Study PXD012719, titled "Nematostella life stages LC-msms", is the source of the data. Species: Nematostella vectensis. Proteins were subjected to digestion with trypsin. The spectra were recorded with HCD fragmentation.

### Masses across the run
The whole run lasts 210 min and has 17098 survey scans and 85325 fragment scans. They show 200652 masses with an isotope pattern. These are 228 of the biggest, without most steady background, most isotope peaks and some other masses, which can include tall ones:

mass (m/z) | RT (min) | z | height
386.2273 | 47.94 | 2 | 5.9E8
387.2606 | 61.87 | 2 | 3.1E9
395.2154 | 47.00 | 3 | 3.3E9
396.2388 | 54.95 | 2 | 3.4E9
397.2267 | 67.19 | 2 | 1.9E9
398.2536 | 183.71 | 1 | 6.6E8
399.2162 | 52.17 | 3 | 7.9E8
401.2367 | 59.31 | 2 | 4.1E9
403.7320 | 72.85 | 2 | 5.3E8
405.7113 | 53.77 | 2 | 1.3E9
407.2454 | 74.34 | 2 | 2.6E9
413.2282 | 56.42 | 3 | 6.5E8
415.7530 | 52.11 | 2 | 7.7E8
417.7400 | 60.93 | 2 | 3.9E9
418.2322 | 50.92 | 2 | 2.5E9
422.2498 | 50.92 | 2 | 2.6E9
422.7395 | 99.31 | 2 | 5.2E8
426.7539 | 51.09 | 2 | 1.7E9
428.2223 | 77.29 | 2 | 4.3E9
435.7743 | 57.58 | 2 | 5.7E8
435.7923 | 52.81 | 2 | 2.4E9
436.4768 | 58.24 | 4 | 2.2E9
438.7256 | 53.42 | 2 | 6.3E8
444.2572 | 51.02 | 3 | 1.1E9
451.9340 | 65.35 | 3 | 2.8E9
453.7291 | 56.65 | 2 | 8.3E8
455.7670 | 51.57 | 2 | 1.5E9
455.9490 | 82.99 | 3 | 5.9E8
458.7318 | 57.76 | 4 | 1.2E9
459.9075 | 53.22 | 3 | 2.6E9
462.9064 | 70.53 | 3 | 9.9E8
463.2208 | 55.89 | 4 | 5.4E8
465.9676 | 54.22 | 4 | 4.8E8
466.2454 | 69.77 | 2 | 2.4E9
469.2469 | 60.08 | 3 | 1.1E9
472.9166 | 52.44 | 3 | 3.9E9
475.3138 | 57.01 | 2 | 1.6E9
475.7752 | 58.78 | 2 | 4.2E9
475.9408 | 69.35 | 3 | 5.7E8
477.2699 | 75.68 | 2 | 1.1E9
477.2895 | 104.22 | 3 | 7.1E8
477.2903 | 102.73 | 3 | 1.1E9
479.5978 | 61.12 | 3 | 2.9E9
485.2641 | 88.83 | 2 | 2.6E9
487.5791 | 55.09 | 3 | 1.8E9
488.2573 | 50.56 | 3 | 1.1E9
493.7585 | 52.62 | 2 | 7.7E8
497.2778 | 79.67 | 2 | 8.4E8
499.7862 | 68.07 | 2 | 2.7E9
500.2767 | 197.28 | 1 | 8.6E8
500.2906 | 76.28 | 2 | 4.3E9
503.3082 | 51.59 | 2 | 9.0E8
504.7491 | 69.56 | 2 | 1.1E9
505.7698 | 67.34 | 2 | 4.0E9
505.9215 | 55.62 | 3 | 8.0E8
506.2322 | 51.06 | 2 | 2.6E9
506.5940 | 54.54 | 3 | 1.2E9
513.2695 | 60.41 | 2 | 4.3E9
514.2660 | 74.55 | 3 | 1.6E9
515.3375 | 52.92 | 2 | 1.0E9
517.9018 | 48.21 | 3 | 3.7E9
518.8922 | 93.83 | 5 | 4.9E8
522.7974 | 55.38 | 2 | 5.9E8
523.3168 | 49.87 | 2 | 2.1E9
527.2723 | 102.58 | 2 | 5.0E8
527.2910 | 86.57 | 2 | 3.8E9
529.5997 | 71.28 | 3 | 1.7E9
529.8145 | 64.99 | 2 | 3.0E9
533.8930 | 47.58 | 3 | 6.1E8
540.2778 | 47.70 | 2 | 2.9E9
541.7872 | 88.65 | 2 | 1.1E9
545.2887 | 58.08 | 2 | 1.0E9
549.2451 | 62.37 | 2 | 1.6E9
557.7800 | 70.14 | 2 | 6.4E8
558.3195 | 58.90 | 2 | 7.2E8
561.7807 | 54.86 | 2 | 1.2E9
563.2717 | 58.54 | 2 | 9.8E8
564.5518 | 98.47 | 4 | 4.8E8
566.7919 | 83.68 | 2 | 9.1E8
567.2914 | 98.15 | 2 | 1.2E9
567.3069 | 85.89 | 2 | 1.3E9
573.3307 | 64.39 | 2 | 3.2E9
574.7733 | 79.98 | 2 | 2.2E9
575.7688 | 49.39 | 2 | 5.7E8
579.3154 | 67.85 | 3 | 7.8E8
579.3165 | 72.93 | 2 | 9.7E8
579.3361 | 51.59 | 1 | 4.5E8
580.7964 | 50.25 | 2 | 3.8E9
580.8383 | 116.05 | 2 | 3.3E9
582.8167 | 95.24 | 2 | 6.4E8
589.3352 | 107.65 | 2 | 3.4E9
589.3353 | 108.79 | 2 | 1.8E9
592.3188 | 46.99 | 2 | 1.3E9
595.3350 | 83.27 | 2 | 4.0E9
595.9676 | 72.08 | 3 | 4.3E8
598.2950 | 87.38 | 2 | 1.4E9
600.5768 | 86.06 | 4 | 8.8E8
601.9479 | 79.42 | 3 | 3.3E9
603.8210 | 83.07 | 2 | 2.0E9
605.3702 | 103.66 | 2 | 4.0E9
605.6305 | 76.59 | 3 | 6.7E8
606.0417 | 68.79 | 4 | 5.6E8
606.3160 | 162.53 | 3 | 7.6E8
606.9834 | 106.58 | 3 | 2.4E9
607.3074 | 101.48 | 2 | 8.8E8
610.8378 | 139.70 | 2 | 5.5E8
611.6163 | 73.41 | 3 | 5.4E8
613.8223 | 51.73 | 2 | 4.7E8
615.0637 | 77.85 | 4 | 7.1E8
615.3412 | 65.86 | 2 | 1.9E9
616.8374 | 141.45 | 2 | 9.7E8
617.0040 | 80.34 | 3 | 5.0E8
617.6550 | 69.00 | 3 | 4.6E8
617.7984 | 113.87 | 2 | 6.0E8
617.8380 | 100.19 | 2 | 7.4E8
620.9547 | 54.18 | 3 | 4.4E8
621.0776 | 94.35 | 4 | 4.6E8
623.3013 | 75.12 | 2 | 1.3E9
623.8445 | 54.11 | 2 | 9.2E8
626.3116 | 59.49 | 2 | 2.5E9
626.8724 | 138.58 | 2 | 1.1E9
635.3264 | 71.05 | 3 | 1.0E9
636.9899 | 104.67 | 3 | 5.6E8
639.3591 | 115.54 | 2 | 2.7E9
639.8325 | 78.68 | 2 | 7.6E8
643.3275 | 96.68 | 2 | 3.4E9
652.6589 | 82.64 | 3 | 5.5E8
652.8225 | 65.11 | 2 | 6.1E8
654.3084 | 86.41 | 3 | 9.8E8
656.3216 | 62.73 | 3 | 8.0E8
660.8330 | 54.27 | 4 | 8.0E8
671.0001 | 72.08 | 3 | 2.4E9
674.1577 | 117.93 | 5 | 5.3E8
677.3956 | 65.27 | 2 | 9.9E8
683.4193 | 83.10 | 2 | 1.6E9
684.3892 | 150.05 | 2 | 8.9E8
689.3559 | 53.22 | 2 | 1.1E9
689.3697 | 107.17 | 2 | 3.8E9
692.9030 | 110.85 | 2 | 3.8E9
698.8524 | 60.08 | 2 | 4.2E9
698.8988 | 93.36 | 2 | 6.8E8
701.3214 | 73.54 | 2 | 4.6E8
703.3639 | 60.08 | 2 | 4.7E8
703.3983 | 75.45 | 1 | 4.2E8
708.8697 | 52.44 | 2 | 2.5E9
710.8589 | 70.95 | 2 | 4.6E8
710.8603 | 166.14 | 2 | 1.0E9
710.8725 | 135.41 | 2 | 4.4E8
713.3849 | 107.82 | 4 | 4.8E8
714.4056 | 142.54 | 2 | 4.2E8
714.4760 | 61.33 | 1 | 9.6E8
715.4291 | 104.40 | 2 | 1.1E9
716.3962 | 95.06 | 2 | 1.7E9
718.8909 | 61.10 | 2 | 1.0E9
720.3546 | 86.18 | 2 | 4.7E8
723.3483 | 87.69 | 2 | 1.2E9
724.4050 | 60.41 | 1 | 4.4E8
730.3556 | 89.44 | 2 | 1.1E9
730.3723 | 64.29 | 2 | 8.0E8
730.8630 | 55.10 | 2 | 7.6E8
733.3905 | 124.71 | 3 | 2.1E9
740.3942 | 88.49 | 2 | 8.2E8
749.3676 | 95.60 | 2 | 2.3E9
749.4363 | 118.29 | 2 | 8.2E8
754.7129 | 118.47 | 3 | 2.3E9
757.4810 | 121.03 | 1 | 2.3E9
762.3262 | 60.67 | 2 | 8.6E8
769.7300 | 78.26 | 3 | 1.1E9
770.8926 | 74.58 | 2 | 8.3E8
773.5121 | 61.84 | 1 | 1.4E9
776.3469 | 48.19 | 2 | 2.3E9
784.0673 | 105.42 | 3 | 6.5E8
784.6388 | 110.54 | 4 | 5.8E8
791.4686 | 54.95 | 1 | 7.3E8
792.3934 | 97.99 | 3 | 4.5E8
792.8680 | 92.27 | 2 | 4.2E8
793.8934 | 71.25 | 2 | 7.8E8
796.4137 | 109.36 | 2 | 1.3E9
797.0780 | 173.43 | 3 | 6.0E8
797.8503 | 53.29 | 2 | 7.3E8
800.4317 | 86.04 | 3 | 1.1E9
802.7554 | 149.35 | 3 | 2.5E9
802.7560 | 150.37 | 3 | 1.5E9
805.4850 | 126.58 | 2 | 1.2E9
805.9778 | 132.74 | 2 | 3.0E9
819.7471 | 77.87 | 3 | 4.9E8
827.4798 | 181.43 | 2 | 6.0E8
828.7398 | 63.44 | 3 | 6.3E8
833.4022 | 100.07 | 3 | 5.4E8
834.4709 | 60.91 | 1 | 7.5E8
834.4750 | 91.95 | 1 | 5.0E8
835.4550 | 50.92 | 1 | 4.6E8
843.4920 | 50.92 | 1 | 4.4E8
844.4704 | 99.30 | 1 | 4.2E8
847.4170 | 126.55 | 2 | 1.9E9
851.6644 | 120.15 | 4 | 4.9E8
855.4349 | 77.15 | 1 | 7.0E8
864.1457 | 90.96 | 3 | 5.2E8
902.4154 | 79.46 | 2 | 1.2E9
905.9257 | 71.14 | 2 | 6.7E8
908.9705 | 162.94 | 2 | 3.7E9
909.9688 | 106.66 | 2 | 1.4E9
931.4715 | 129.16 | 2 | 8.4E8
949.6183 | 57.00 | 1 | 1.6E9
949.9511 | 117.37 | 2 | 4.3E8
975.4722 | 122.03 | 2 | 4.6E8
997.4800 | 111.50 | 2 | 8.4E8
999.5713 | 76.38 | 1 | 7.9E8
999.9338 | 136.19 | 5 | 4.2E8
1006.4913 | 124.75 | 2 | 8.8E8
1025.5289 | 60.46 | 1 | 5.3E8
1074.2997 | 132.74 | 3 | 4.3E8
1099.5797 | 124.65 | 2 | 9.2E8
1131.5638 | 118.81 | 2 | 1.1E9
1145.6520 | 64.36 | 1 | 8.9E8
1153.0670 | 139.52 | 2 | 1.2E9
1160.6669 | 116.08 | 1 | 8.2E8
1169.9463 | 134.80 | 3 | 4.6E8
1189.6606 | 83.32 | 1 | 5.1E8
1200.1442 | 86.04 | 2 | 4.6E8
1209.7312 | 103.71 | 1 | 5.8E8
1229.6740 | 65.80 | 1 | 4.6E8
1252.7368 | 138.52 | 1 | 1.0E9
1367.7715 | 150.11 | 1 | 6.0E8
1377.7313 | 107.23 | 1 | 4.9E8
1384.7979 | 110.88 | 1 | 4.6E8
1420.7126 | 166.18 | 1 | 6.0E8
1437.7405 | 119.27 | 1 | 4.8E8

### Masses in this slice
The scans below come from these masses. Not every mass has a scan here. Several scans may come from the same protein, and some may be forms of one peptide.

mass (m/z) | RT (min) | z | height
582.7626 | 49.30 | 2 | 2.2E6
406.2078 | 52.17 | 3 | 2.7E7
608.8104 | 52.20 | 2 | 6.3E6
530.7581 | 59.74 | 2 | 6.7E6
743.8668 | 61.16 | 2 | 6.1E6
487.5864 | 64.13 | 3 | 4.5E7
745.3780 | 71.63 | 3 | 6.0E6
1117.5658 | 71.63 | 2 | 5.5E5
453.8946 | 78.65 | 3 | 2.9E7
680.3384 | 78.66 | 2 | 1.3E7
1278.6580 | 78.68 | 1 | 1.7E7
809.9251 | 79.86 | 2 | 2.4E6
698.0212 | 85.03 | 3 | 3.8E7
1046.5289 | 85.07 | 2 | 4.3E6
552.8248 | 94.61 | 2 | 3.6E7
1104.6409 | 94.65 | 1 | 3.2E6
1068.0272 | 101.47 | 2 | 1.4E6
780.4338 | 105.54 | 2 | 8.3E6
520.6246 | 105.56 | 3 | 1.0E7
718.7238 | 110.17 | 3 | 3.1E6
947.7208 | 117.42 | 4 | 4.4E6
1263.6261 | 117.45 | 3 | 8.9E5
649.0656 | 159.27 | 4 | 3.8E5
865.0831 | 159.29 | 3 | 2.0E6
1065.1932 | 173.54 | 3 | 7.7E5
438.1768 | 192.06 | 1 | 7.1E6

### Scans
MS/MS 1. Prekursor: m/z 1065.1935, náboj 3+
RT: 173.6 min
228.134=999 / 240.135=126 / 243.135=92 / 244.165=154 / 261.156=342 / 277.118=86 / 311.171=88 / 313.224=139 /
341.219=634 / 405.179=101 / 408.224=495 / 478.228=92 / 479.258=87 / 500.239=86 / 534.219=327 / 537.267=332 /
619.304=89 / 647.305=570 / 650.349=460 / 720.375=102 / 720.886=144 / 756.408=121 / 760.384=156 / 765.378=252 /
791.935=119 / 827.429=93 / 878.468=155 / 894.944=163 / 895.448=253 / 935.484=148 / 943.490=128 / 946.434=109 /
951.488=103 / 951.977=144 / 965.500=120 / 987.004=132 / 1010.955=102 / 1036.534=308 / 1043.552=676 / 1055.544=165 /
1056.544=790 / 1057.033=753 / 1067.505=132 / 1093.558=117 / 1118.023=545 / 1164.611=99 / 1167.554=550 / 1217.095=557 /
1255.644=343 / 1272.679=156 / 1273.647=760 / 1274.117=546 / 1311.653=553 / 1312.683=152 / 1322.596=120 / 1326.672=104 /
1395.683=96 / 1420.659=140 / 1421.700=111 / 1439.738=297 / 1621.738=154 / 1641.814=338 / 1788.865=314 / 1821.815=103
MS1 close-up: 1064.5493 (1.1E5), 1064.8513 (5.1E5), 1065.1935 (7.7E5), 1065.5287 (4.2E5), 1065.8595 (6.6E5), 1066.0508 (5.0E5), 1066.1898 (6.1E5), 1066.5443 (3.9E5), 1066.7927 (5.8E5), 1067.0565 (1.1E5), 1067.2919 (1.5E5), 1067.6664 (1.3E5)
Peak labels: y2 +PK 244.165, y12 1420.659, y17^2+ 946.434, y18^2+ +E 1010.955, y19^2+ +L 1067.505, y20^2+ +T 1118.023, y21^2+ +V 1167.554, y22^2+ +V 1217.095, y23^2+ +I 1273.647, b4 405.179, b5 +E 534.219, b6 +I 647.305, b7 +I 760.384, a6 619.304
Top candidate: AGFEEIIVVTLEAEAAEVSHALTMYC[Carbamidomethyl]NPK isolated at M+1 [90%]
From: Translation initiation factor eIF2B subunit gamma (NEMVEDRAFT_v1g106663, A7S6S6)

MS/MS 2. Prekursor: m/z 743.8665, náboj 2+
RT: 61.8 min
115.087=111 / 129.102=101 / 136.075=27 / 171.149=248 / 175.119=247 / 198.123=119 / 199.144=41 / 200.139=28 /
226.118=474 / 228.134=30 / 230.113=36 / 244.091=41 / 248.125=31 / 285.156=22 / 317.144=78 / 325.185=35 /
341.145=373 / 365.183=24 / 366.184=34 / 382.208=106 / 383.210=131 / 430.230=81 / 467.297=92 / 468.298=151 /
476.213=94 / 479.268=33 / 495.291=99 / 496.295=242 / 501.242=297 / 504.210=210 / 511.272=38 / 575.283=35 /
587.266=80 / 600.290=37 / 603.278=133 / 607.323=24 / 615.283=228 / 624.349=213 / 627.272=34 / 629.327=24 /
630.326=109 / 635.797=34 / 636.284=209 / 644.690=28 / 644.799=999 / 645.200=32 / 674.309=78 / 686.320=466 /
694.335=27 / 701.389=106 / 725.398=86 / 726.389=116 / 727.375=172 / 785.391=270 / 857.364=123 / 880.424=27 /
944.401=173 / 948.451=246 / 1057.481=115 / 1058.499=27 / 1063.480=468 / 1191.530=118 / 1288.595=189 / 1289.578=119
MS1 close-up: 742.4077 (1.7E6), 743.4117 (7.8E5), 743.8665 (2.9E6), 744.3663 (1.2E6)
Peak labels: y1 +R 175.119, y4 +PND 501.242, y5 +N 615.283, y6 +A 686.320, y7 +V 785.391, y8 +Y 948.451, y9 +D 1063.480, y10 +Q 1191.530, y11 +P 1288.595, y11^2+ 644.799, y12^2+ +V 694.335, b2 +VV 199.144, y10-H2O^2+ 587.266, y11-H2O^2+ 635.797, y11-NH3^2+ 636.284, a2 171.149, int. PQ-CO 198.123, int. PQ 226.118, int. QD 244.091, int. VAN 285.156, int. VPQ 325.185, int. PQD 341.145, int. VANP 382.208, int. PQDY 504.210, int. PQDYV 603.278, imm Y 136.075
Top candidate: VVPQDYVANPNDR [99%]
From: Uncharacterized protein (NEMVEDRAFT_v1g243450, A7S7W7)

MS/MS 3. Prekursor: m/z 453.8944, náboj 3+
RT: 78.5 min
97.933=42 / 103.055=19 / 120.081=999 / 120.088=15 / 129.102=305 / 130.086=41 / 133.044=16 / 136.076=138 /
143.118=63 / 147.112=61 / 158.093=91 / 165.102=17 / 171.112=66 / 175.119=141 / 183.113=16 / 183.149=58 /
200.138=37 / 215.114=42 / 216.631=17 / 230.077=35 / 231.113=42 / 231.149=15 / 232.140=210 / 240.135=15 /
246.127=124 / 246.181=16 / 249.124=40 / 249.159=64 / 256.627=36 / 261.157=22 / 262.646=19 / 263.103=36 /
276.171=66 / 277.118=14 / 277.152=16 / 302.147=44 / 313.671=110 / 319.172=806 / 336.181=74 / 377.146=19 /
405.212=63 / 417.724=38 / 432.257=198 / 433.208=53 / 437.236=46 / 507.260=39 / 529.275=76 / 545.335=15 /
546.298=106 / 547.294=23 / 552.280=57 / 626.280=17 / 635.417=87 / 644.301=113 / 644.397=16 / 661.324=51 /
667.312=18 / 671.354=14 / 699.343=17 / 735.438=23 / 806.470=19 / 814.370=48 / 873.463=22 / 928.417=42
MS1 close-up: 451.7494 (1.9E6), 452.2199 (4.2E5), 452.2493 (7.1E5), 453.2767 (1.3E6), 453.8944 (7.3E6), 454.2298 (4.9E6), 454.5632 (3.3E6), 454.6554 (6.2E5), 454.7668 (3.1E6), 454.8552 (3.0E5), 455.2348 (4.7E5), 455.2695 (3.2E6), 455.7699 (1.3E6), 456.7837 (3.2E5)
Peak labels: y1 +R 175.119, y2 +G 232.140, y3 +S 319.172, y4 +L 432.257, y4^2+ 216.631, y5 +N 546.298, y6 +D 661.324, b2 +FK 276.171, b3 +E 405.212, b4 +F 552.280, b5 +F 699.343, b6 +D 814.370, b7 +N 928.417, y1-NH3 158.093, y2-NH3 215.114, y3-NH3 302.147, y5-NH3 529.275, y6-NH3 644.301, a5 671.354, int. DN 230.077, int. EF-CO 249.124, int. FD 263.103, int. EF 277.118, int. FDN 377.146, imm F 120.081
Top candidate: FKEFFDNLSGR [98%]
From: Uncharacterized protein (NEMVEDRAFT_v1g243450, A7S7W7)

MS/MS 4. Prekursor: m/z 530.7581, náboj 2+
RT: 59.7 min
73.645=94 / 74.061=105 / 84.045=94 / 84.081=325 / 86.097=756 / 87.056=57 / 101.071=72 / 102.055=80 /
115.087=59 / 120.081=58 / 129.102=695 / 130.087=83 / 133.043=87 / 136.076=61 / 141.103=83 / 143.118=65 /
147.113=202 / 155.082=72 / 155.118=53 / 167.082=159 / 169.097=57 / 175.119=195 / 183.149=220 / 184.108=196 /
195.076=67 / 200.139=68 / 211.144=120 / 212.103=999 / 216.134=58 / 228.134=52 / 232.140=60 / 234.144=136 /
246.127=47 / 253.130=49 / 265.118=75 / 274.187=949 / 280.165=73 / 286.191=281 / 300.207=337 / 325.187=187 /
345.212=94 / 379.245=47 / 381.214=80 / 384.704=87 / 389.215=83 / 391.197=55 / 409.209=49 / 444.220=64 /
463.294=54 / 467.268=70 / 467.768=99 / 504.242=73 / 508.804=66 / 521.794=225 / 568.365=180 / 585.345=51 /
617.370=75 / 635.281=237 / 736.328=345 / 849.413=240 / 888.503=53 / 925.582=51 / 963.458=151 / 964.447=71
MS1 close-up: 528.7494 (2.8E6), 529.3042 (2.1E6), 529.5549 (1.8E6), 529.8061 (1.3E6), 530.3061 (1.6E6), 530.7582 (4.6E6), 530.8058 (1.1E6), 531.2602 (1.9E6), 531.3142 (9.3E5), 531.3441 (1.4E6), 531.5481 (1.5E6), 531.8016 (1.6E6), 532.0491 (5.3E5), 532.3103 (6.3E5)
Peak labels: y1 +R 175.119, y2 +V 274.187, y3 +D 389.215, y4 +D 504.242, y5 +M 635.281, y6 +T 736.328, y7 +L 849.413, y8 +N 963.458, b2 +PN 212.103, b3 +L 325.187, b2-NH3 195.076, b4-NH3 409.209, a2 184.108, int. NL-CO 200.139, int. NL 228.134, imm T 74.061, imm L/I 86.097, imm N 87.056
Top candidate: PNLTMDDVR [99%]
From: Uncharacterized protein (NEMVEDRAFT_v1g243450, A7S7W7)

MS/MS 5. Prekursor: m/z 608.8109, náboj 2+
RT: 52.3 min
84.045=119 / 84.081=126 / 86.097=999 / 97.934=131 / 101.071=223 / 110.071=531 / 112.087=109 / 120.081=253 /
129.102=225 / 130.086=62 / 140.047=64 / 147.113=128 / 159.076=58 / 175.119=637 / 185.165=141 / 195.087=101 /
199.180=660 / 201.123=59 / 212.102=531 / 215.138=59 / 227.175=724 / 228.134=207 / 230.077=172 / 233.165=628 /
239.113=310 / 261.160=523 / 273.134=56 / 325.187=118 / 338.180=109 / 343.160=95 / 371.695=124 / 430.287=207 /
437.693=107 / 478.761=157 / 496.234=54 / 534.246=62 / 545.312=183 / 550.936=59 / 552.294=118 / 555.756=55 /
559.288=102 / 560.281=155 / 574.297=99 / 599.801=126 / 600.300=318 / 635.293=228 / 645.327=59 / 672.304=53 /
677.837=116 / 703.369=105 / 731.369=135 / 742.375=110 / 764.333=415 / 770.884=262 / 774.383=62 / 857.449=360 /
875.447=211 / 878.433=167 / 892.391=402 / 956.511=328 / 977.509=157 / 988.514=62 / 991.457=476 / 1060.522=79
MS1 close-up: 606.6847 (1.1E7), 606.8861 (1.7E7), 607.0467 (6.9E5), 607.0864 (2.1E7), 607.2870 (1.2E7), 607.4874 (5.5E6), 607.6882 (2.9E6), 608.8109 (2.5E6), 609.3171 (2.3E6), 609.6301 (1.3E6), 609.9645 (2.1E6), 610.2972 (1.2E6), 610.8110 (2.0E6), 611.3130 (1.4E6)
Relative to scan 4, the neutral mass is about 156.11 Da heavier. Shared peaks include scan 4's b2, b3 and y1. Moved by the same mass: scan 4's y2 to 430.287 (y3 here), y3 to 545.312 (y4 here).
Peak labels: y1 +R 175.119, y3 +VR 430.287, y4 +D 545.312, y9^2+ 560.281, b2 +PN 212.102, b3 +L 325.187, b6 +TMD 672.304, prec-H2O^2+ 599.801, prec-NH3^2+ 600.300, imm L/I 86.097, imm R-NH3 112.087
Top candidate: PNLTMDDVRR [98%]
From: Uncharacterized protein (NEMVEDRAFT_v1g243450, A7S7W7)

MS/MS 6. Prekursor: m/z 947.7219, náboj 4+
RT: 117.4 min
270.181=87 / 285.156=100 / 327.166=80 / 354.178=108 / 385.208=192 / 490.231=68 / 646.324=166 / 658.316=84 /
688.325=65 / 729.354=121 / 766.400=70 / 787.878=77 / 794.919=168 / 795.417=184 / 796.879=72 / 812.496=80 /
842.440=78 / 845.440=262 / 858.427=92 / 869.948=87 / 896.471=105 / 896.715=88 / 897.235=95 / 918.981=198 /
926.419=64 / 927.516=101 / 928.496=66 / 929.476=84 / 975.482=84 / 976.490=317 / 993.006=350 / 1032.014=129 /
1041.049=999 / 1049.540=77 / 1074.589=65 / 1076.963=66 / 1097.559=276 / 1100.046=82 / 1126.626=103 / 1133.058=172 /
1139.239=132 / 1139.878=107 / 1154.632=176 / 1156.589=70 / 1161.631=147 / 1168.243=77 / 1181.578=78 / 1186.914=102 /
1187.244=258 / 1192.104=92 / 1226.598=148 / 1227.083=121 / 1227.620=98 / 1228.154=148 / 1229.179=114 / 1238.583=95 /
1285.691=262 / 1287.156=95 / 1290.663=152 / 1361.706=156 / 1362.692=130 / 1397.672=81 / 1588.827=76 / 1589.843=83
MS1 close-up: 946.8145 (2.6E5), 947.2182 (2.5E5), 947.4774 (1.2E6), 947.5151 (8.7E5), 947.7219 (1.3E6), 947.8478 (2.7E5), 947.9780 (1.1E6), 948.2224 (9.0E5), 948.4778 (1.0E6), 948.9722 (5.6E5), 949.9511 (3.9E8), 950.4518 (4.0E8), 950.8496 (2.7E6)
Peak labels: y7 812.496, y8 +D 927.516, y9 +F 1074.589, y10 +S 1161.631, y11 +E 1290.663, y12 +A 1361.706, y14^2+ +GL 766.400, y15 +G 1588.827, y15^2+ 794.919, y16^2+ +T 845.440, y17^2+ +F 918.981, y18^2+ +D 976.490, y20^2+ +LE 1097.559, y21^2+ +A 1133.058, y27^2+ 1397.672, y34^3+ 1186.914, b3 +LNG 285.156, b10 1049.540, b16^2+ 796.879, b34^3+ 1181.578, y19-H2O^2+ 1032.014, b4-H2O 354.178, b9-NH3 975.482, b14-NH3^2+ 688.325, b16-H2O^2+ 787.878, int. FDLN 490.231, y15^2+ 13C 795.417, y34^3+ 13C 1187.244, y15 13C 1589.843
Top candidate: LNGSYESLKGGQTGEALEDFTGGLAESFDLNKNVPK isolated at M+2 [99%]
From: Uncharacterized protein (NEMVEDRAFT_v1g243450, A7S7W7)

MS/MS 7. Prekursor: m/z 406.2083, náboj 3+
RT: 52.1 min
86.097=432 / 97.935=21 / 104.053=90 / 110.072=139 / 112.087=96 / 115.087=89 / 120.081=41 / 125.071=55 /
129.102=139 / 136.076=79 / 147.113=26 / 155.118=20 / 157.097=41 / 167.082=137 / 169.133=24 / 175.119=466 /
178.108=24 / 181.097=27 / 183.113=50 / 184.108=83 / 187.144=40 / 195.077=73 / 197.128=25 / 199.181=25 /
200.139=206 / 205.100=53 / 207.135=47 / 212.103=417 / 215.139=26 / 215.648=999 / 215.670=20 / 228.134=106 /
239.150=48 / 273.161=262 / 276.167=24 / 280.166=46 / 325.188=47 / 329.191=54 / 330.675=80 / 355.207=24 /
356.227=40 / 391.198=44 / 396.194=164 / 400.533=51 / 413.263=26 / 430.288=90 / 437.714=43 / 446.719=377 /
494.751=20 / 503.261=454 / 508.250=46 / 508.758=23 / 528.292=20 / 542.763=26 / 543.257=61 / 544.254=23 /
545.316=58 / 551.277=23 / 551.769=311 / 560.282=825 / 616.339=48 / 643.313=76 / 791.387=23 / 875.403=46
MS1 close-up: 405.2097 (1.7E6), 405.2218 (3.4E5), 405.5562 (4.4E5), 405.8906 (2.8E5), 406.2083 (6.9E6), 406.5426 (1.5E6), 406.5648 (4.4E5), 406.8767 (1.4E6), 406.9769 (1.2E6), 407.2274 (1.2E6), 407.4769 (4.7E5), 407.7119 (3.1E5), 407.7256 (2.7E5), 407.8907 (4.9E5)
The same neutral mass as scan 5, at another charge and at about the same time. The peaks in common include that scan's b2, b3, y1, y3, y4 and y9^2+.
Peak labels: y1 +R 175.119, y3 +VR 430.288, y3^2+ 215.648, y4 +D 545.316, y4^2+ 273.161, y5^2+ +D 330.675, y6 +M 791.387, y6^2+ 396.194, y7^2+ +T 446.719, y8^2+ +L 503.261, y9^2+ +N 560.282, b2 +PN 212.103, b3 +L 325.188, y3-NH3 413.263, y3-NH3^2+ 207.135, y4-NH3 528.292, y5-NH3 643.313, y7-NH3 875.403, y7-H2O^2+ 437.714, y8-NH3^2+ 494.751, y9-H2O^2+ 551.277, y9-NH3^2+ 551.769, b2-NH3 195.077, a2 184.108, prec-NH3^3+ 400.533, int. LT-CO 187.144, int. LT-H2O 197.128, int. NL-CO 200.139, int. LT 215.139, int. NL 228.134, imm L/I 86.097, imm M 104.053, imm R-NH3 112.087
Top candidate: PNLTMDDVRR [99%]
From: Uncharacterized protein (NEMVEDRAFT_v1g243450, A7S7W7)

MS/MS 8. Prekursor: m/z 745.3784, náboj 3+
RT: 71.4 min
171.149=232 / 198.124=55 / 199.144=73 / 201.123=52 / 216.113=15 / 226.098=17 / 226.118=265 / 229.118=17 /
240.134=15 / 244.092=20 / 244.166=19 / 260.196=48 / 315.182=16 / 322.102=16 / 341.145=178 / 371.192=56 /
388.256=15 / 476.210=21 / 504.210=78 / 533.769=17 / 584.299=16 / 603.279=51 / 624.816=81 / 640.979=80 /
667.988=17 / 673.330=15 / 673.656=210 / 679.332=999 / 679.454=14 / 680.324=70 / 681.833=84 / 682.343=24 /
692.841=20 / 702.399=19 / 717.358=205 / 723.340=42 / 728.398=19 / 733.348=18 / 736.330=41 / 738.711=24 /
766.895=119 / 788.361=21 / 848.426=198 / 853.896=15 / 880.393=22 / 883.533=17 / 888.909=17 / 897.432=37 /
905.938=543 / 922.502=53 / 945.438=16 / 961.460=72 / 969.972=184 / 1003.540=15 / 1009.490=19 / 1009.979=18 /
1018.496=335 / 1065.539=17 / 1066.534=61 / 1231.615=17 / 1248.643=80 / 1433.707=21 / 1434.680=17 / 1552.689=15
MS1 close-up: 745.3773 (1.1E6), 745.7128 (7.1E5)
Against scan 2, the neutral mass is about 747.39 Da heavier. Recurring here: scan 2's b2. Shifted by that mass, divided by the ion's charge: scan 2's y1 to 922.502 (y8 here), y4 to 1248.643 (y11 here), y6 to 1433.707 (y13 here), y11^2+ to 1018.496 (y18^2+ here).
Peak labels: y2 +LK 260.196, y4 +GA 388.256, y8 922.502, y11 +PND 1248.643, y11^2+ 624.816, y12^2+ +N 681.833, y13 +A 1433.707, y13^2+ 717.358, y14^2+ +V 766.895, y15^2+ +Y 848.426, y16^2+ +D 905.938, y17^2+ +Q 969.972, y18^2+ +P 1018.496, y18^3+ 679.332, b2 +VV 199.144, y11-NH3 1231.615, y12-NH3^2+ 673.330, y16-NH3^2+ 897.432, y17-NH3^2+ 961.460, y18-H2O^2+ 1009.490, y18-NH3^2+ 1009.979, b10-H2O 1065.539, b10-NH3 1066.534, a2 171.149, int. PQ-CO 198.124, int. PQ 226.118, int. QD 244.092, int. PQD 341.145, int. PQDY 504.210, int. PQDYV 603.279
Top candidate: VVPQDYVANPNDRNYTGALK [99%]
From: Uncharacterized protein (NEMVEDRAFT_v1g243450, A7S7W7)

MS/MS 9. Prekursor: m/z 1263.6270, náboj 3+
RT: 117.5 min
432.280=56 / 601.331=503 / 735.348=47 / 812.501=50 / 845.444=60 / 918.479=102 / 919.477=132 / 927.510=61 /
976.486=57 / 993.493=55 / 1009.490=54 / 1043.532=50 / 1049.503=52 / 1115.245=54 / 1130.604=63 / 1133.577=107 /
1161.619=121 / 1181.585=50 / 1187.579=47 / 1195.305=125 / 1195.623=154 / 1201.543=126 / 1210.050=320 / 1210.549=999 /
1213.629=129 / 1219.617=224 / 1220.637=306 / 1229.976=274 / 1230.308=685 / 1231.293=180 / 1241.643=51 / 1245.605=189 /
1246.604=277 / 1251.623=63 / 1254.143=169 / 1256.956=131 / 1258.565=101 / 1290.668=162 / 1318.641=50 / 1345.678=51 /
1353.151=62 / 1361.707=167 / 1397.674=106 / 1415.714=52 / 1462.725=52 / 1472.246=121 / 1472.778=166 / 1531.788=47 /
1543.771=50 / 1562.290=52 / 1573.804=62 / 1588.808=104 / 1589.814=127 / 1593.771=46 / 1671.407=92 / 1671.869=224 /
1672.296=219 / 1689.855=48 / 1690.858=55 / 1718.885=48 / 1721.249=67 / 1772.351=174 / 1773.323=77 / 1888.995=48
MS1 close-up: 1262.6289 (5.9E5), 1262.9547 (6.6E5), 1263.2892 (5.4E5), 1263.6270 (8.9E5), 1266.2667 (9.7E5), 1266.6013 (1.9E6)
Peak labels: y7 812.501, y8 +D 927.510, y10 +SF 1161.619, y11 +E 1290.668, y12 +A 1361.707, y14 +GL 1531.788, y15 +G 1588.808, y16 +T 1689.855, y16^2+ 845.444, y18^2+ +DF 976.486, y27^2+ 1397.674, b10 1049.503, y16-H2O 1671.869, b13-NH3 1318.641, prec-NH3^3+ 1256.956, y15 13C 1589.814, y16 13C 1690.858
Top candidate: LNGSYESLKGGQTGEALEDFTGGLAESFDLNKNVPK isolated at M+3 [55%] or LN[Deamidated]GSYESLKGGQTGEALEDFTGGLAESFDLNKNVPK isolated at M+2 [35%]
Either deamidation, or the instrument picked a heavier isotope.
From: Uncharacterized protein (NEMVEDRAFT_v1g243450, A7S7W7)

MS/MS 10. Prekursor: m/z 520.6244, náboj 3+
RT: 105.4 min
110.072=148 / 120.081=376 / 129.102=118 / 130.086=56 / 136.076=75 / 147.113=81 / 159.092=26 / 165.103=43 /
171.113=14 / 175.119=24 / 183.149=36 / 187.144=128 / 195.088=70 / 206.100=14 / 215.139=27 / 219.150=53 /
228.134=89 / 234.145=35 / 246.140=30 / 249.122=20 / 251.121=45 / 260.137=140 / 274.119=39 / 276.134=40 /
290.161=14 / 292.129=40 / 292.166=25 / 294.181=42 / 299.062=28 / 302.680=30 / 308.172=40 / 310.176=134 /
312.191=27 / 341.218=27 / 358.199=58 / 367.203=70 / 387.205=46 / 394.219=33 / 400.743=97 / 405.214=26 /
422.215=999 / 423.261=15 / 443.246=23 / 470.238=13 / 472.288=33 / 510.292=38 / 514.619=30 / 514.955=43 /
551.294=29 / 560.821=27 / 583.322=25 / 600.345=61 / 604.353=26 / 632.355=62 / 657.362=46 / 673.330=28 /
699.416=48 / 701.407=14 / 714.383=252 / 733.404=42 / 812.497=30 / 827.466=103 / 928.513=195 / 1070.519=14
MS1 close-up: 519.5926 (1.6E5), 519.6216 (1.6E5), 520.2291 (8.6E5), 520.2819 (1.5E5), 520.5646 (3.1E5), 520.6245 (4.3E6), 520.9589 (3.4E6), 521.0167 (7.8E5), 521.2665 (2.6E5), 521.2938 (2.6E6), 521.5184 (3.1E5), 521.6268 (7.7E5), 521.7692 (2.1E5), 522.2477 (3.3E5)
Peak labels: y1 +K 147.113, y2 +Y 310.176, y3 +I 423.261, y4 +S 510.292, y5 +F 657.362, y6 +G 714.383, y7 +I 827.466, y8 +T 928.513, b2 +HG 195.088, b3 +I 308.172, b4 +N 422.215, b5^2+ +P 260.137, b6 +L 632.355, b7 +T 733.404, b7^2+ 367.203, y1-H2O 129.102, y1-NH3 130.086, y2-H2O 292.166, y10-H2O^2+ 560.821, b3-H2O 290.161, b7-H2O^2+ 358.199, b9-H2O^2+ 443.246, a4 394.219, a6 604.353, prec-H2O^3+ 514.619, int. GI 171.113, int. LT-CO 187.144, int. LT 215.139, int. IN 228.134, int. GFS-H2O 274.119, int. GFS 292.129, int. PLT-H2O 294.181, int. PLT 312.191, int. IGFS 405.214, imm H 110.072, imm F 120.081, imm Y 136.076, prec-H2O^3+ 13C 514.955
Top candidate: HGINPLTIGFSIYK [99%]
From: Uncharacterized protein (NEMVEDRAFT_v1g243450, A7S7W7)

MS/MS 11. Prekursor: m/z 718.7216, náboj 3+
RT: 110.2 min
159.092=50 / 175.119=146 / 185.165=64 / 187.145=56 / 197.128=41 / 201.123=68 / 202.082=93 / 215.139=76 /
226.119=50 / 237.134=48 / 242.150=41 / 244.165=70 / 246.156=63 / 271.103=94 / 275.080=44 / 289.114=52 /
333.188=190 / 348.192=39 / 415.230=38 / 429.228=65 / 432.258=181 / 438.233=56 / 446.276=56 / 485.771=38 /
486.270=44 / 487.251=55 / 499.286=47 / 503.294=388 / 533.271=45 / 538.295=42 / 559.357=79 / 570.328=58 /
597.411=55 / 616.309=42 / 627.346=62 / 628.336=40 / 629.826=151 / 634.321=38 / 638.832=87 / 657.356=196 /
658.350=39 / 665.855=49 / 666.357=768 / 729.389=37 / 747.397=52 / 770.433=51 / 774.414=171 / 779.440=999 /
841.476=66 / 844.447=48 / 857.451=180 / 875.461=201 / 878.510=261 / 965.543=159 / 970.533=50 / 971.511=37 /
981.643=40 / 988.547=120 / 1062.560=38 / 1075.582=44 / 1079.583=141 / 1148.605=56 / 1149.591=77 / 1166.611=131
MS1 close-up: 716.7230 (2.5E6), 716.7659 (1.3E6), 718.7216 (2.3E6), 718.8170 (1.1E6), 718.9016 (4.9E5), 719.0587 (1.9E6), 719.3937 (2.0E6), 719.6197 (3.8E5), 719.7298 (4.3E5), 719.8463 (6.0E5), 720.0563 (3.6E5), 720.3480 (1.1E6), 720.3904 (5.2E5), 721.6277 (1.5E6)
Peak labels: y1 +R 175.119, y2 +A 246.156, y3 +S 333.188, y4 +V 432.258, y5 +A 503.294, y6 +Y 666.357, y7 +L 779.440, y8 +V 878.510, y9 +S 965.543, y10 +N 1079.583, y11 +S 1166.611, b3 +GAL 242.150, b5 +KE 499.286, b6 +A 570.328, b7 +G 627.346, b8 +F 774.414, b9 +T 875.461, b9^2+ 438.233, b10 +L 988.547, b11 +S 1075.582, b11^2+ 538.295, b13^2+ +NS 638.832, y4-NH3 415.230, y5-NH3 486.270, y10-NH3 1062.560, y11-H2O 1148.605, y11-NH3 1149.591, b9-H2O 857.451, b9-H2O^2+ 429.228, b10-H2O 970.533, b10-NH3 971.511, b10-H2O^2+ 485.771, b13-H2O^2+ 629.826, int. TL-CO 187.145, int. TL-H2O 197.128, int. LS 201.123, int. SN 202.082, int. TL 215.139, int. SNS-H2O 271.103, int. SNS 289.114, int. LYA 348.192
Top candidate: GALKEAGFTLSNSVLYAVSAR [99%]
From: Uncharacterized protein (NEMVEDRAFT_v1g243450, A7S7W7)

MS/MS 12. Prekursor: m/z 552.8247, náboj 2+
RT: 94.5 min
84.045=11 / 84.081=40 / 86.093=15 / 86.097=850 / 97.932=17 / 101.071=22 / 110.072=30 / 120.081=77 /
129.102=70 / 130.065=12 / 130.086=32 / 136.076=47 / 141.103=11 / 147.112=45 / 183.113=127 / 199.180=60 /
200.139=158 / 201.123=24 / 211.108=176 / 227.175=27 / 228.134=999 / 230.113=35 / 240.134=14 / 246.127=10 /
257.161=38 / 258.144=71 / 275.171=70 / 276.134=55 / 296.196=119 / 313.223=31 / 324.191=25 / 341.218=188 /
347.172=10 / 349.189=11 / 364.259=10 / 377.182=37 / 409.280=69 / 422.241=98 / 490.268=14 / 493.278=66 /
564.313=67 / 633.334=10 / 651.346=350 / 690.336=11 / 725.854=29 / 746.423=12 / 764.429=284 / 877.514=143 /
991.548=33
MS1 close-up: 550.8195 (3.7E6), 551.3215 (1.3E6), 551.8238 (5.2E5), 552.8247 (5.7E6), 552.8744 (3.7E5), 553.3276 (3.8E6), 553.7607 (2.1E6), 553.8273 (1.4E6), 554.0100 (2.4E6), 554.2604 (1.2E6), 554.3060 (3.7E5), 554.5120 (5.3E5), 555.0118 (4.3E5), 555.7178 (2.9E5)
Peak labels: y1 +K 147.112, y2 +Q 275.171, y3 +F 422.241, y4 +A 493.278, y5 +A 564.313, y6 +S 651.346, y7 +L 764.429, y8 +I 877.514, y9 +N 991.548, b2 +LN 228.134, b3 +I 341.218, y1-H2O 129.102, y1-NH3 130.086, y2-H2O 257.161, y2-NH3 258.144, y6-H2O 633.334, y7-H2O 746.423, b2-NH3 211.108, b3-NH3 324.191, a2 200.139, a3 313.223, int. LS-H2O 183.113, int. IL-CO 199.180, int. LS 201.123, int. IL 227.175, int. SAA 230.113, int. FQ 276.134, int. AFQ 347.172, int. SAAF 377.182, imm Q-NH3 84.045, imm K-NH3 84.081, imm L/I 86.097, imm Q 101.071, imm F 120.081
Top candidate: LNILSAAFQK [99%]
From: Uncharacterized protein (NEMVEDRAFT_v1g243450, A7S7W7)

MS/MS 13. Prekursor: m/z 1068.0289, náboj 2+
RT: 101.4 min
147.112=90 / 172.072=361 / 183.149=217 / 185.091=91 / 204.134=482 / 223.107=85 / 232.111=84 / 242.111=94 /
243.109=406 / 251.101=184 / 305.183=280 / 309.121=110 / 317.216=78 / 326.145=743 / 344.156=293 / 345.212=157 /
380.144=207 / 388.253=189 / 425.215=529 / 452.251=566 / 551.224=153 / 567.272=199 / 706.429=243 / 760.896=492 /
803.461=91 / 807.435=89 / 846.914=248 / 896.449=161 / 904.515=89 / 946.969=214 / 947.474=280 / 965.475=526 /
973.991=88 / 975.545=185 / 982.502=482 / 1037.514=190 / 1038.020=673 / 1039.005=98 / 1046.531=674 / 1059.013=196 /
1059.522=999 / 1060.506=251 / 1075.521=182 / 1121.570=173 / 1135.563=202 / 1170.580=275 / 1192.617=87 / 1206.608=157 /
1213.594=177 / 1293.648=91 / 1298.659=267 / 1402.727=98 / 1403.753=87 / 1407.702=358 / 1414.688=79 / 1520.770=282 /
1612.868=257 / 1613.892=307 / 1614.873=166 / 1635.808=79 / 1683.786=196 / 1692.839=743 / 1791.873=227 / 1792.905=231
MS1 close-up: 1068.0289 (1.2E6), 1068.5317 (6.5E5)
Peak labels: y1 +K 147.112, y2 +G 204.134, y3 +T 305.183, y4 +F 452.251, y5 +D 567.272, y9 965.475, y10 +R 1121.570, y11 +A 1192.617, y12 +T 1293.648, y13 +N 1407.702, y14 +I 1520.770, y14^2+ 760.896, y15 +D 1635.808, y16 +G 1692.839, y16^2+ 846.914, y17 +V 1791.873, y17^2+ 896.449, y18^2+ +T 946.969, y19^2+ +A 982.502, b1 +[Carbamyl]-Q 172.072, b2 +A 243.109, b3 +T 344.156, b11 1170.580, b16 1683.786, y9-H2O 947.474, y19-NH3^2+ 973.991, b3-H2O 326.145, b4-H2O 425.215, prec-H2O^2+ 1059.013, prec-NH3^2+ 1059.522
Top candidate: [Carbamyl]-QATVGDINTARPGMLDFTGK [90%]
From: ACB domain-containing protein (NEMVEDRAFT_v1g81002, A7RG39)

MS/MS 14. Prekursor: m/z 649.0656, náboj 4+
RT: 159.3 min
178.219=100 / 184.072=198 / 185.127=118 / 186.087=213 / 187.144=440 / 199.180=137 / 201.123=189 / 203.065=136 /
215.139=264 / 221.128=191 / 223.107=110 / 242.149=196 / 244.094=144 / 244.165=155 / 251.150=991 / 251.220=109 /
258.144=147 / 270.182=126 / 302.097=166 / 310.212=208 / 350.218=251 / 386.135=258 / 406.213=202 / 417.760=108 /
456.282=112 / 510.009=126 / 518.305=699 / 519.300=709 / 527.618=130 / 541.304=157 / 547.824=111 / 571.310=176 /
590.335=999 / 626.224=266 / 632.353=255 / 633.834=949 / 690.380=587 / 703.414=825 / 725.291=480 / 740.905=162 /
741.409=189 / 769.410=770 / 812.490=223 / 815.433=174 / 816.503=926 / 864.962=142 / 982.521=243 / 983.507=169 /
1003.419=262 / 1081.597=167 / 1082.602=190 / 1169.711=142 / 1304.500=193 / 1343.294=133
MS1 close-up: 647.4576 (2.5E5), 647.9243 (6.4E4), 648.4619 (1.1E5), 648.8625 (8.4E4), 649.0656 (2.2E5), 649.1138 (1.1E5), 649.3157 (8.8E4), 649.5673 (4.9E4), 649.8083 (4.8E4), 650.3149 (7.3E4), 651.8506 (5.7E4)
Peak labels: y3 +MQK 406.213, y4 +L 519.300, y5 +A 590.335, y6 +I 703.414, y7 +I 816.503, b2 +IT 215.139, b4 +LQ 456.282, b5 +D 571.310, b9 1003.419, b12 +ADD 1304.500, y2-NH3 258.144, b3-H2O 310.212, a2 187.144, int. DDA 302.097
Top candidate: ITLQDSDDDADDLC[Carbamidomethyl]TVIIALMQK [90%]
From: Uncharacterized protein (NEMVEDRAFT_v1g243450, A7S7W7)

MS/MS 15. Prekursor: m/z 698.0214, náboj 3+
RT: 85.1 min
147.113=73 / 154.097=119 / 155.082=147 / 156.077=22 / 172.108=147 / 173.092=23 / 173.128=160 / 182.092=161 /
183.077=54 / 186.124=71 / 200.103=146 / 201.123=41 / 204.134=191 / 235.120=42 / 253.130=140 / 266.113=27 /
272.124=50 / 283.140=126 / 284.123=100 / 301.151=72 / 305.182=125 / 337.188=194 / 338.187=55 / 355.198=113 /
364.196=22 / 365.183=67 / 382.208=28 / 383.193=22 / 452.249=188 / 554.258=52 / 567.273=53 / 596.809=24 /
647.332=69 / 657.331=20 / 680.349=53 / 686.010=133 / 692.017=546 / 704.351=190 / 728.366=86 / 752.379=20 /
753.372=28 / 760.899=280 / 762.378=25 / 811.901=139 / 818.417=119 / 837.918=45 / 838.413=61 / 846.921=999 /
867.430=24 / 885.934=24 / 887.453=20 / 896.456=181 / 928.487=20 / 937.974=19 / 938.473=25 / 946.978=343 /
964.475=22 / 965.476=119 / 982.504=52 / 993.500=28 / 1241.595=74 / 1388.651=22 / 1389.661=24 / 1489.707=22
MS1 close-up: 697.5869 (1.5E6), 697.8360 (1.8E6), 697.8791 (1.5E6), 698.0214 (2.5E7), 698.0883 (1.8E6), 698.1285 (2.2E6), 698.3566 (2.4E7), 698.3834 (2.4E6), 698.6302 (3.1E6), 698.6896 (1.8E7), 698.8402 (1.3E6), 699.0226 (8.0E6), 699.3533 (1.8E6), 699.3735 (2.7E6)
Against scan 13, the neutral mass is about 43.00 Da lighter. Recurring here: scan 13's y4, y5, y9, y14^2+, y16^2+, y17^2+, y18^2+ and y19^2+. Shifted by that mass: that scan's b2 to 200.103, b3 to 301.151.
Peak labels: y1 +K 147.113, y2 +G 204.134, y3 +T 305.182, y4 +F 452.249, y5 +D 567.273, y9 965.476, y11^2+ +AR 596.809, y12^2+ +T 647.332, y13^2+ +N 704.351, y14^2+ +I 760.899, y15^2+ +D 818.417, y16^2+ +G 846.921, y17^2+ +V 896.456, y18^2+ +T 946.978, y19^2+ +A 982.504, b2 +QA 200.103, b3 +T 301.151, y2-H2O 186.124, y14-NH3^2+ 752.379, y16-H2O^2+ 837.918, y16-NH3^2+ 838.413, y17-H2O^2+ 887.453, y18-H2O^2+ 937.974, y18-NH3^2+ 938.473, b2-H2O 182.092, b2-NH3 183.077, b3-H2O 283.140, b3-NH3 284.123, b4-H2O 382.208, b4-NH3 383.193, b6-H2O 554.258, b16-H2O^2+ 811.901, b17-NH3^2+ 885.934, b19-H2O^2+ 964.475, a2 172.108, prec-H2O^3+ 692.017, int. PG 155.082, int. AT 173.092, int. TV-CO 173.128, int. TV 201.123, int. VGD 272.124
Top candidate: QATVGDINTARPGMLDFTGK [99%]
From: ACB domain-containing protein (NEMVEDRAFT_v1g81002, A7RG39)

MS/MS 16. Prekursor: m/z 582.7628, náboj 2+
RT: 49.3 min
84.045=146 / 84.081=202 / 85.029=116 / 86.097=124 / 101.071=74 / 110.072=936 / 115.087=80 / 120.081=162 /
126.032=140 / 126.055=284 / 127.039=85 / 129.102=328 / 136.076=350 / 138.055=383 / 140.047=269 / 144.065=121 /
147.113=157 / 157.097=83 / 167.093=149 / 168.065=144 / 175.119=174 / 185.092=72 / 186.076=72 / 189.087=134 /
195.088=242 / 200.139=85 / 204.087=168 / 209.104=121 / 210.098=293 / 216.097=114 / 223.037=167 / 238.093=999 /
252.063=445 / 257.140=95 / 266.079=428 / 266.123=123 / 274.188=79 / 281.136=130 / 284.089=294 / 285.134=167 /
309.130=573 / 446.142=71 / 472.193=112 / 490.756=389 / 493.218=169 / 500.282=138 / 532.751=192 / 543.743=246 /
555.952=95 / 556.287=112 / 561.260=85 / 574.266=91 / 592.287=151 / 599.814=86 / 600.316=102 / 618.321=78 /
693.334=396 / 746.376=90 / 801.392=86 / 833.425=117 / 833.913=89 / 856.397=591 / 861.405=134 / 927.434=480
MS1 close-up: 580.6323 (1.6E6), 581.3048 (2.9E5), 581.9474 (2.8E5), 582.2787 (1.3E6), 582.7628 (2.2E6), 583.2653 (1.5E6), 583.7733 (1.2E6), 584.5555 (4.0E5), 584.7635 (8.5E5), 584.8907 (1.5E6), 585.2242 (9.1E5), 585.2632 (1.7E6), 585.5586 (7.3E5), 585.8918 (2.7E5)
Peak labels: y1 +R 175.119, y4 +TGC[Carbamidomethyl] 493.218, y5 +V 592.287, y6 +T 693.334, y7 +Y 856.397, y8 +A 927.434, y9^2+ +H 532.751, b2 +[Carbamyl]-GH 238.093, b3 +A 309.130, b4 +Y 472.193, a2 210.098, a3 281.136, int. HA 209.104, imm H 110.072, imm Y 136.076
Top candidate: [Carbamyl]-GHAYTVTGC[Carbamidomethyl]R [90%]
From: Uncharacterized protein (NEMVEDRAFT_v1g243450, A7S7W7)

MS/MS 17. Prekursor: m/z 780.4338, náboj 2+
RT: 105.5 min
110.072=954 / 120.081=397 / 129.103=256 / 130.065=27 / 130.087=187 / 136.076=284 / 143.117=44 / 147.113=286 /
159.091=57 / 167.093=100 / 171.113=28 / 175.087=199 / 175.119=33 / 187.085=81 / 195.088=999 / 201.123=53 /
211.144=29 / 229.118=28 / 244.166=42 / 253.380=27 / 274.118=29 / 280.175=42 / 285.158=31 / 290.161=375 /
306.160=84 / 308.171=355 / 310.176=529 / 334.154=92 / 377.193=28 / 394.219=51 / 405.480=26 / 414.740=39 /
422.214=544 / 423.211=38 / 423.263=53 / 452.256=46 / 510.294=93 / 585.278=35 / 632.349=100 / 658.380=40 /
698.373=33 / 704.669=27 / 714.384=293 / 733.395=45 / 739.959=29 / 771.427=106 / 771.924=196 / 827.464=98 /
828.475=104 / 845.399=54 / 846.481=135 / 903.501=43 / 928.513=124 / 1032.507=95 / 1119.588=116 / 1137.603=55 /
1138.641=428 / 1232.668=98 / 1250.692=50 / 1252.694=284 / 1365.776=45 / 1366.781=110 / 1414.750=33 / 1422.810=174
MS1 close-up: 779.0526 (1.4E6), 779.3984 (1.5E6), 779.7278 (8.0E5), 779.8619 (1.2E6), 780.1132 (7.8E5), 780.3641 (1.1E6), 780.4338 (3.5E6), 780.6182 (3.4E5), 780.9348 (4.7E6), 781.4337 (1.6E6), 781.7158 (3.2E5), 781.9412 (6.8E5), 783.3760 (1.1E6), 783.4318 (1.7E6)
Same neutral mass as scan 10, at another charge and at about the same time. The peaks in common include scan 10's b7, y1, y2, y3, y4, y6, y7 and y8.
Peak labels: y1 +K 147.113, y2 +Y 310.176, y3 +I 423.263, y4 +S 510.294, y6 +GF 714.384, y7 +I 827.464, y8 +T 928.513, y10 +PL 1138.641, y11 +N 1252.694, y12 +I 1365.776, y13 +G 1422.810, b2 +HG 195.088, b3 +I 308.171, b4 +N 422.214, b6 +PL 632.349, b7 +T 733.395, b8 +I 846.481, b9 +G 903.501, b9^2+ 452.256, b11 +FS 1137.603, b12 +I 1250.692, y1-H2O 129.103, y1-NH3 130.087, b3-H2O 290.161, b8-H2O 828.475, b8-H2O^2+ 414.740, b11-H2O 1119.588, b12-H2O 1232.668, b13-H2O^2+ 698.373, a2 167.093, a3 280.175, a4 394.219, prec-H2O^2+ 771.427, prec-NH3^2+ 771.924, int. GI-CO 143.117, int. GI 171.113, int. SI 201.123, int. PL 211.144, int. GIN 285.158, imm H 110.072, imm F 120.081, imm Y 136.076
Top candidate: HGINPLTIGFSIYK [99%]
From: Uncharacterized protein (NEMVEDRAFT_v1g243450, A7S7W7)

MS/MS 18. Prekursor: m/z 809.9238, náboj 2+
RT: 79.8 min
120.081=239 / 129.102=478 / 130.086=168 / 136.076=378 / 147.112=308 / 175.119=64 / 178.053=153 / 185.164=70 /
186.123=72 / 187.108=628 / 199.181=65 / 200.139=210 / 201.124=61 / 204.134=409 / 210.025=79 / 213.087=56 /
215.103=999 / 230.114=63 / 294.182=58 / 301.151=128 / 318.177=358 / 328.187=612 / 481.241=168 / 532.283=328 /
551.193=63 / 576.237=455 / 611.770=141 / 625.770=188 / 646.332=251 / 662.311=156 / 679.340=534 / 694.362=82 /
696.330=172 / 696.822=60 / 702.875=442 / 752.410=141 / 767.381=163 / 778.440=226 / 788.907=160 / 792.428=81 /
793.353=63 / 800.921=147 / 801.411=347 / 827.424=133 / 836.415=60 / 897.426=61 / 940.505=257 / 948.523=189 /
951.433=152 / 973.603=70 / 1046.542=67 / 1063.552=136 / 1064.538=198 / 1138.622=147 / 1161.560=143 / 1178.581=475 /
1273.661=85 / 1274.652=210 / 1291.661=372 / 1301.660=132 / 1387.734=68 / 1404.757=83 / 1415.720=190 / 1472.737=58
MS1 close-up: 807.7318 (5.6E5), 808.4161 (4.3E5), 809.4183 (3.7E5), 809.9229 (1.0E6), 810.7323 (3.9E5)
Peak labels: y1 +K 147.112, y2 +G 204.134, y3 +N 318.177, y4 +Y 481.241, y6 +PT 679.340, y7 +L 792.428, y8 +R 948.523, y9 +D 1063.552, y9^2+ 532.283, y10 +D 1178.581, y11 +I 1291.661, y11^2+ 646.332, y12 +I 1404.757, y12^2+ 702.875, y13^2+ +V 752.410, b2 +DV 215.103, b3 +I 328.187, b7 827.424, b8 +L 940.505, b10 +PT 1138.622, b11 +Y 1301.660, b12 +N 1415.720, b13 +G 1472.737, y1-H2O 129.102, y1-NH3 130.086, y2-H2O 186.123, y3-NH3 301.151, y6-NH3 662.311, y10-NH3 1161.560, y11-H2O 1273.661, y11-NH3 1274.652, y12-NH3 1387.734, y12-NH3^2+ 694.362, a2 187.108, prec-H2O^2+ 800.921, prec-NH3^2+ 801.411, imm Y 136.076
Top candidate: DVIIDDRLPTYNGK [99%]
From: Uncharacterized protein (NEMVEDRAFT_v1g243450, A7S7W7)

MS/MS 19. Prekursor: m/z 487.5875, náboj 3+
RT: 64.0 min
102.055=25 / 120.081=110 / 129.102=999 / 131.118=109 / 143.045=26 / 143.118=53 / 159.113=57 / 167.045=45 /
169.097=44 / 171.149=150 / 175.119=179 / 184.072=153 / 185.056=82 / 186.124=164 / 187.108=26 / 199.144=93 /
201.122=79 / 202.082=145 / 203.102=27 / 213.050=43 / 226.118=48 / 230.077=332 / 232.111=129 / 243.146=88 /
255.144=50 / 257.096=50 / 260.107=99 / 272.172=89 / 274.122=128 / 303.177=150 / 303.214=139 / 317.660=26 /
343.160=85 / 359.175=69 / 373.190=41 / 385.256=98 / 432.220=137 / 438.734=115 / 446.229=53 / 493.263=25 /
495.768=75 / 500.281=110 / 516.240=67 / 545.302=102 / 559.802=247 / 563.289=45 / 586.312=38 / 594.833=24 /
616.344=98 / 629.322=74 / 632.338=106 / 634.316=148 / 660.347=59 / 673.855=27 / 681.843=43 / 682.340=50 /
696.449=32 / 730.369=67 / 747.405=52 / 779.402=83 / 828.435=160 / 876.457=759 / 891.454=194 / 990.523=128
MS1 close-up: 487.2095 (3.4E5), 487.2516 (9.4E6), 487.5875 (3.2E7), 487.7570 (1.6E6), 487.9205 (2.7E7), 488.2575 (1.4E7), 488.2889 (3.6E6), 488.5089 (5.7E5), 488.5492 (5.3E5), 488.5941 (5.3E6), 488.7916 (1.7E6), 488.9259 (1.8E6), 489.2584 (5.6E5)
Peak labels: y1 +R 175.119, y3 +GA 303.177, y4 +E 432.220, y5 +L 545.302, y6 +S 632.338, y7 +F 779.402, y8 +P 876.457, y8^2+ 438.734, y11^2+ +GGK 559.802, y12^2+ +L 616.344, y13^2+ +D 673.855, b2 +ND 230.077, b3 +L 343.160, b7 682.340, b2-NH3 213.050, a2 202.082, int. GGK 243.146, imm E 102.055, imm F 120.081
Top candidate: NDLGGKPFSLEGAR [99%]
From: Uncharacterized protein (NEMVEDRAFT_v1g243450, A7S7W7)
Probably mixed in: VSFGDKPAPGSPFR (3+, m/z 487.92): b2 187.108, y5 563.289, b6 634.316, y6 660.347, y8 828.435

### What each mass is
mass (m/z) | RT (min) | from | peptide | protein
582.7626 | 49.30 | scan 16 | [Carbamyl]-GHAYTVTGC[Carbamidomethyl]R | Uncharacterized protein (A7S7W7)
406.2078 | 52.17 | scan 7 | PNLTMDDVRR | Uncharacterized protein (A7S7W7)
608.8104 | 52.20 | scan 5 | PNLTMDDVRR | Uncharacterized protein (A7S7W7)
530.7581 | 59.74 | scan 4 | PNLTMDDVR | Uncharacterized protein (A7S7W7)
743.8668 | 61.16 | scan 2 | VVPQDYVANPNDR | Uncharacterized protein (A7S7W7)
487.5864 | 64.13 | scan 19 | NDLGGKPFSLEGAR | Uncharacterized protein (A7S7W7)
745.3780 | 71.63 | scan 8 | VVPQDYVANPNDRNYTGALK | Uncharacterized protein (A7S7W7)
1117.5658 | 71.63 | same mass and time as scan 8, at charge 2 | VVPQDYVANPNDRNYTGALK | Uncharacterized protein (A7S7W7)
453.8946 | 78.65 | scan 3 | FKEFFDNLSGR | Uncharacterized protein (A7S7W7)
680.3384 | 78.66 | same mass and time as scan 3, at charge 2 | FKEFFDNLSGR | Uncharacterized protein (A7S7W7)
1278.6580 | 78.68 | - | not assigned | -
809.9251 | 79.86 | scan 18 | DVIIDDRLPTYNGK | Uncharacterized protein (A7S7W7)
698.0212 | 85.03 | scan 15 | QATVGDINTARPGMLDFTGK | ACB domain-containing protein (A7RG39)
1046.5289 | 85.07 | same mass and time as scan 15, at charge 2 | QATVGDINTARPGMLDFTGK | ACB domain-containing protein (A7RG39)
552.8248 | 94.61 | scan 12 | LNILSAAFQK | Uncharacterized protein (A7S7W7)
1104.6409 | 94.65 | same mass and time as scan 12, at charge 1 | LNILSAAFQK | Uncharacterized protein (A7S7W7)
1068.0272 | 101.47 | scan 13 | [Carbamyl]-QATVGDINTARPGMLDFTGK | ACB domain-containing protein (A7RG39)
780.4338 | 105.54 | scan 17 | HGINPLTIGFSIYK | Uncharacterized protein (A7S7W7)
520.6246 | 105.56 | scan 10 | HGINPLTIGFSIYK | Uncharacterized protein (A7S7W7)
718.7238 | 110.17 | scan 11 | GALKEAGFTLSNSVLYAVSAR | Uncharacterized protein (A7S7W7)
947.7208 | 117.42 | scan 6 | LNGSYESLKGGQTGEALEDFTGGLAESFDLNKNVPK isolated at M+2 | Uncharacterized protein (A7S7W7)
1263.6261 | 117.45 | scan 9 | LNGSYESLKGGQTGEALEDFTGGLAESFDLNKNVPK isolated at M+3 (uncertain) | Uncharacterized protein (A7S7W7)
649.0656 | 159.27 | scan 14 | ITLQDSDDDADDLC[Carbamidomethyl]TVIIALMQK | Uncharacterized protein (A7S7W7)
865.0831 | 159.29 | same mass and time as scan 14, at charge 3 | ITLQDSDDDADDLC[Carbamidomethyl]TVIIALMQK | Uncharacterized protein (A7S7W7)
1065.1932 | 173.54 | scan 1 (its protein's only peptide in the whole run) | AGFEEIIVVTLEAEAAEVSHALTMYC[Carbamidomethyl]NPK isolated at M+1 | Translation initiation factor eIF2B subunit gamma (A7S6S6) (rests on one peptide)
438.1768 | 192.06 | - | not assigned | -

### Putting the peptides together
- Scans 2, 3, 4, 5, 6, 7, 8, 9, 10, 11, 12, 14, 16, 17, 18 and 19: 13 peptides of Uncharacterized protein (NEMVEDRAFT_v1g243450, A7S7W7). These scans cover residues 2-11, 93-112, 123-136, 160-195, 233-242, 367-389, 397-410, 513-523, 542-555, 606-626 and 646-655 of its 678 residues.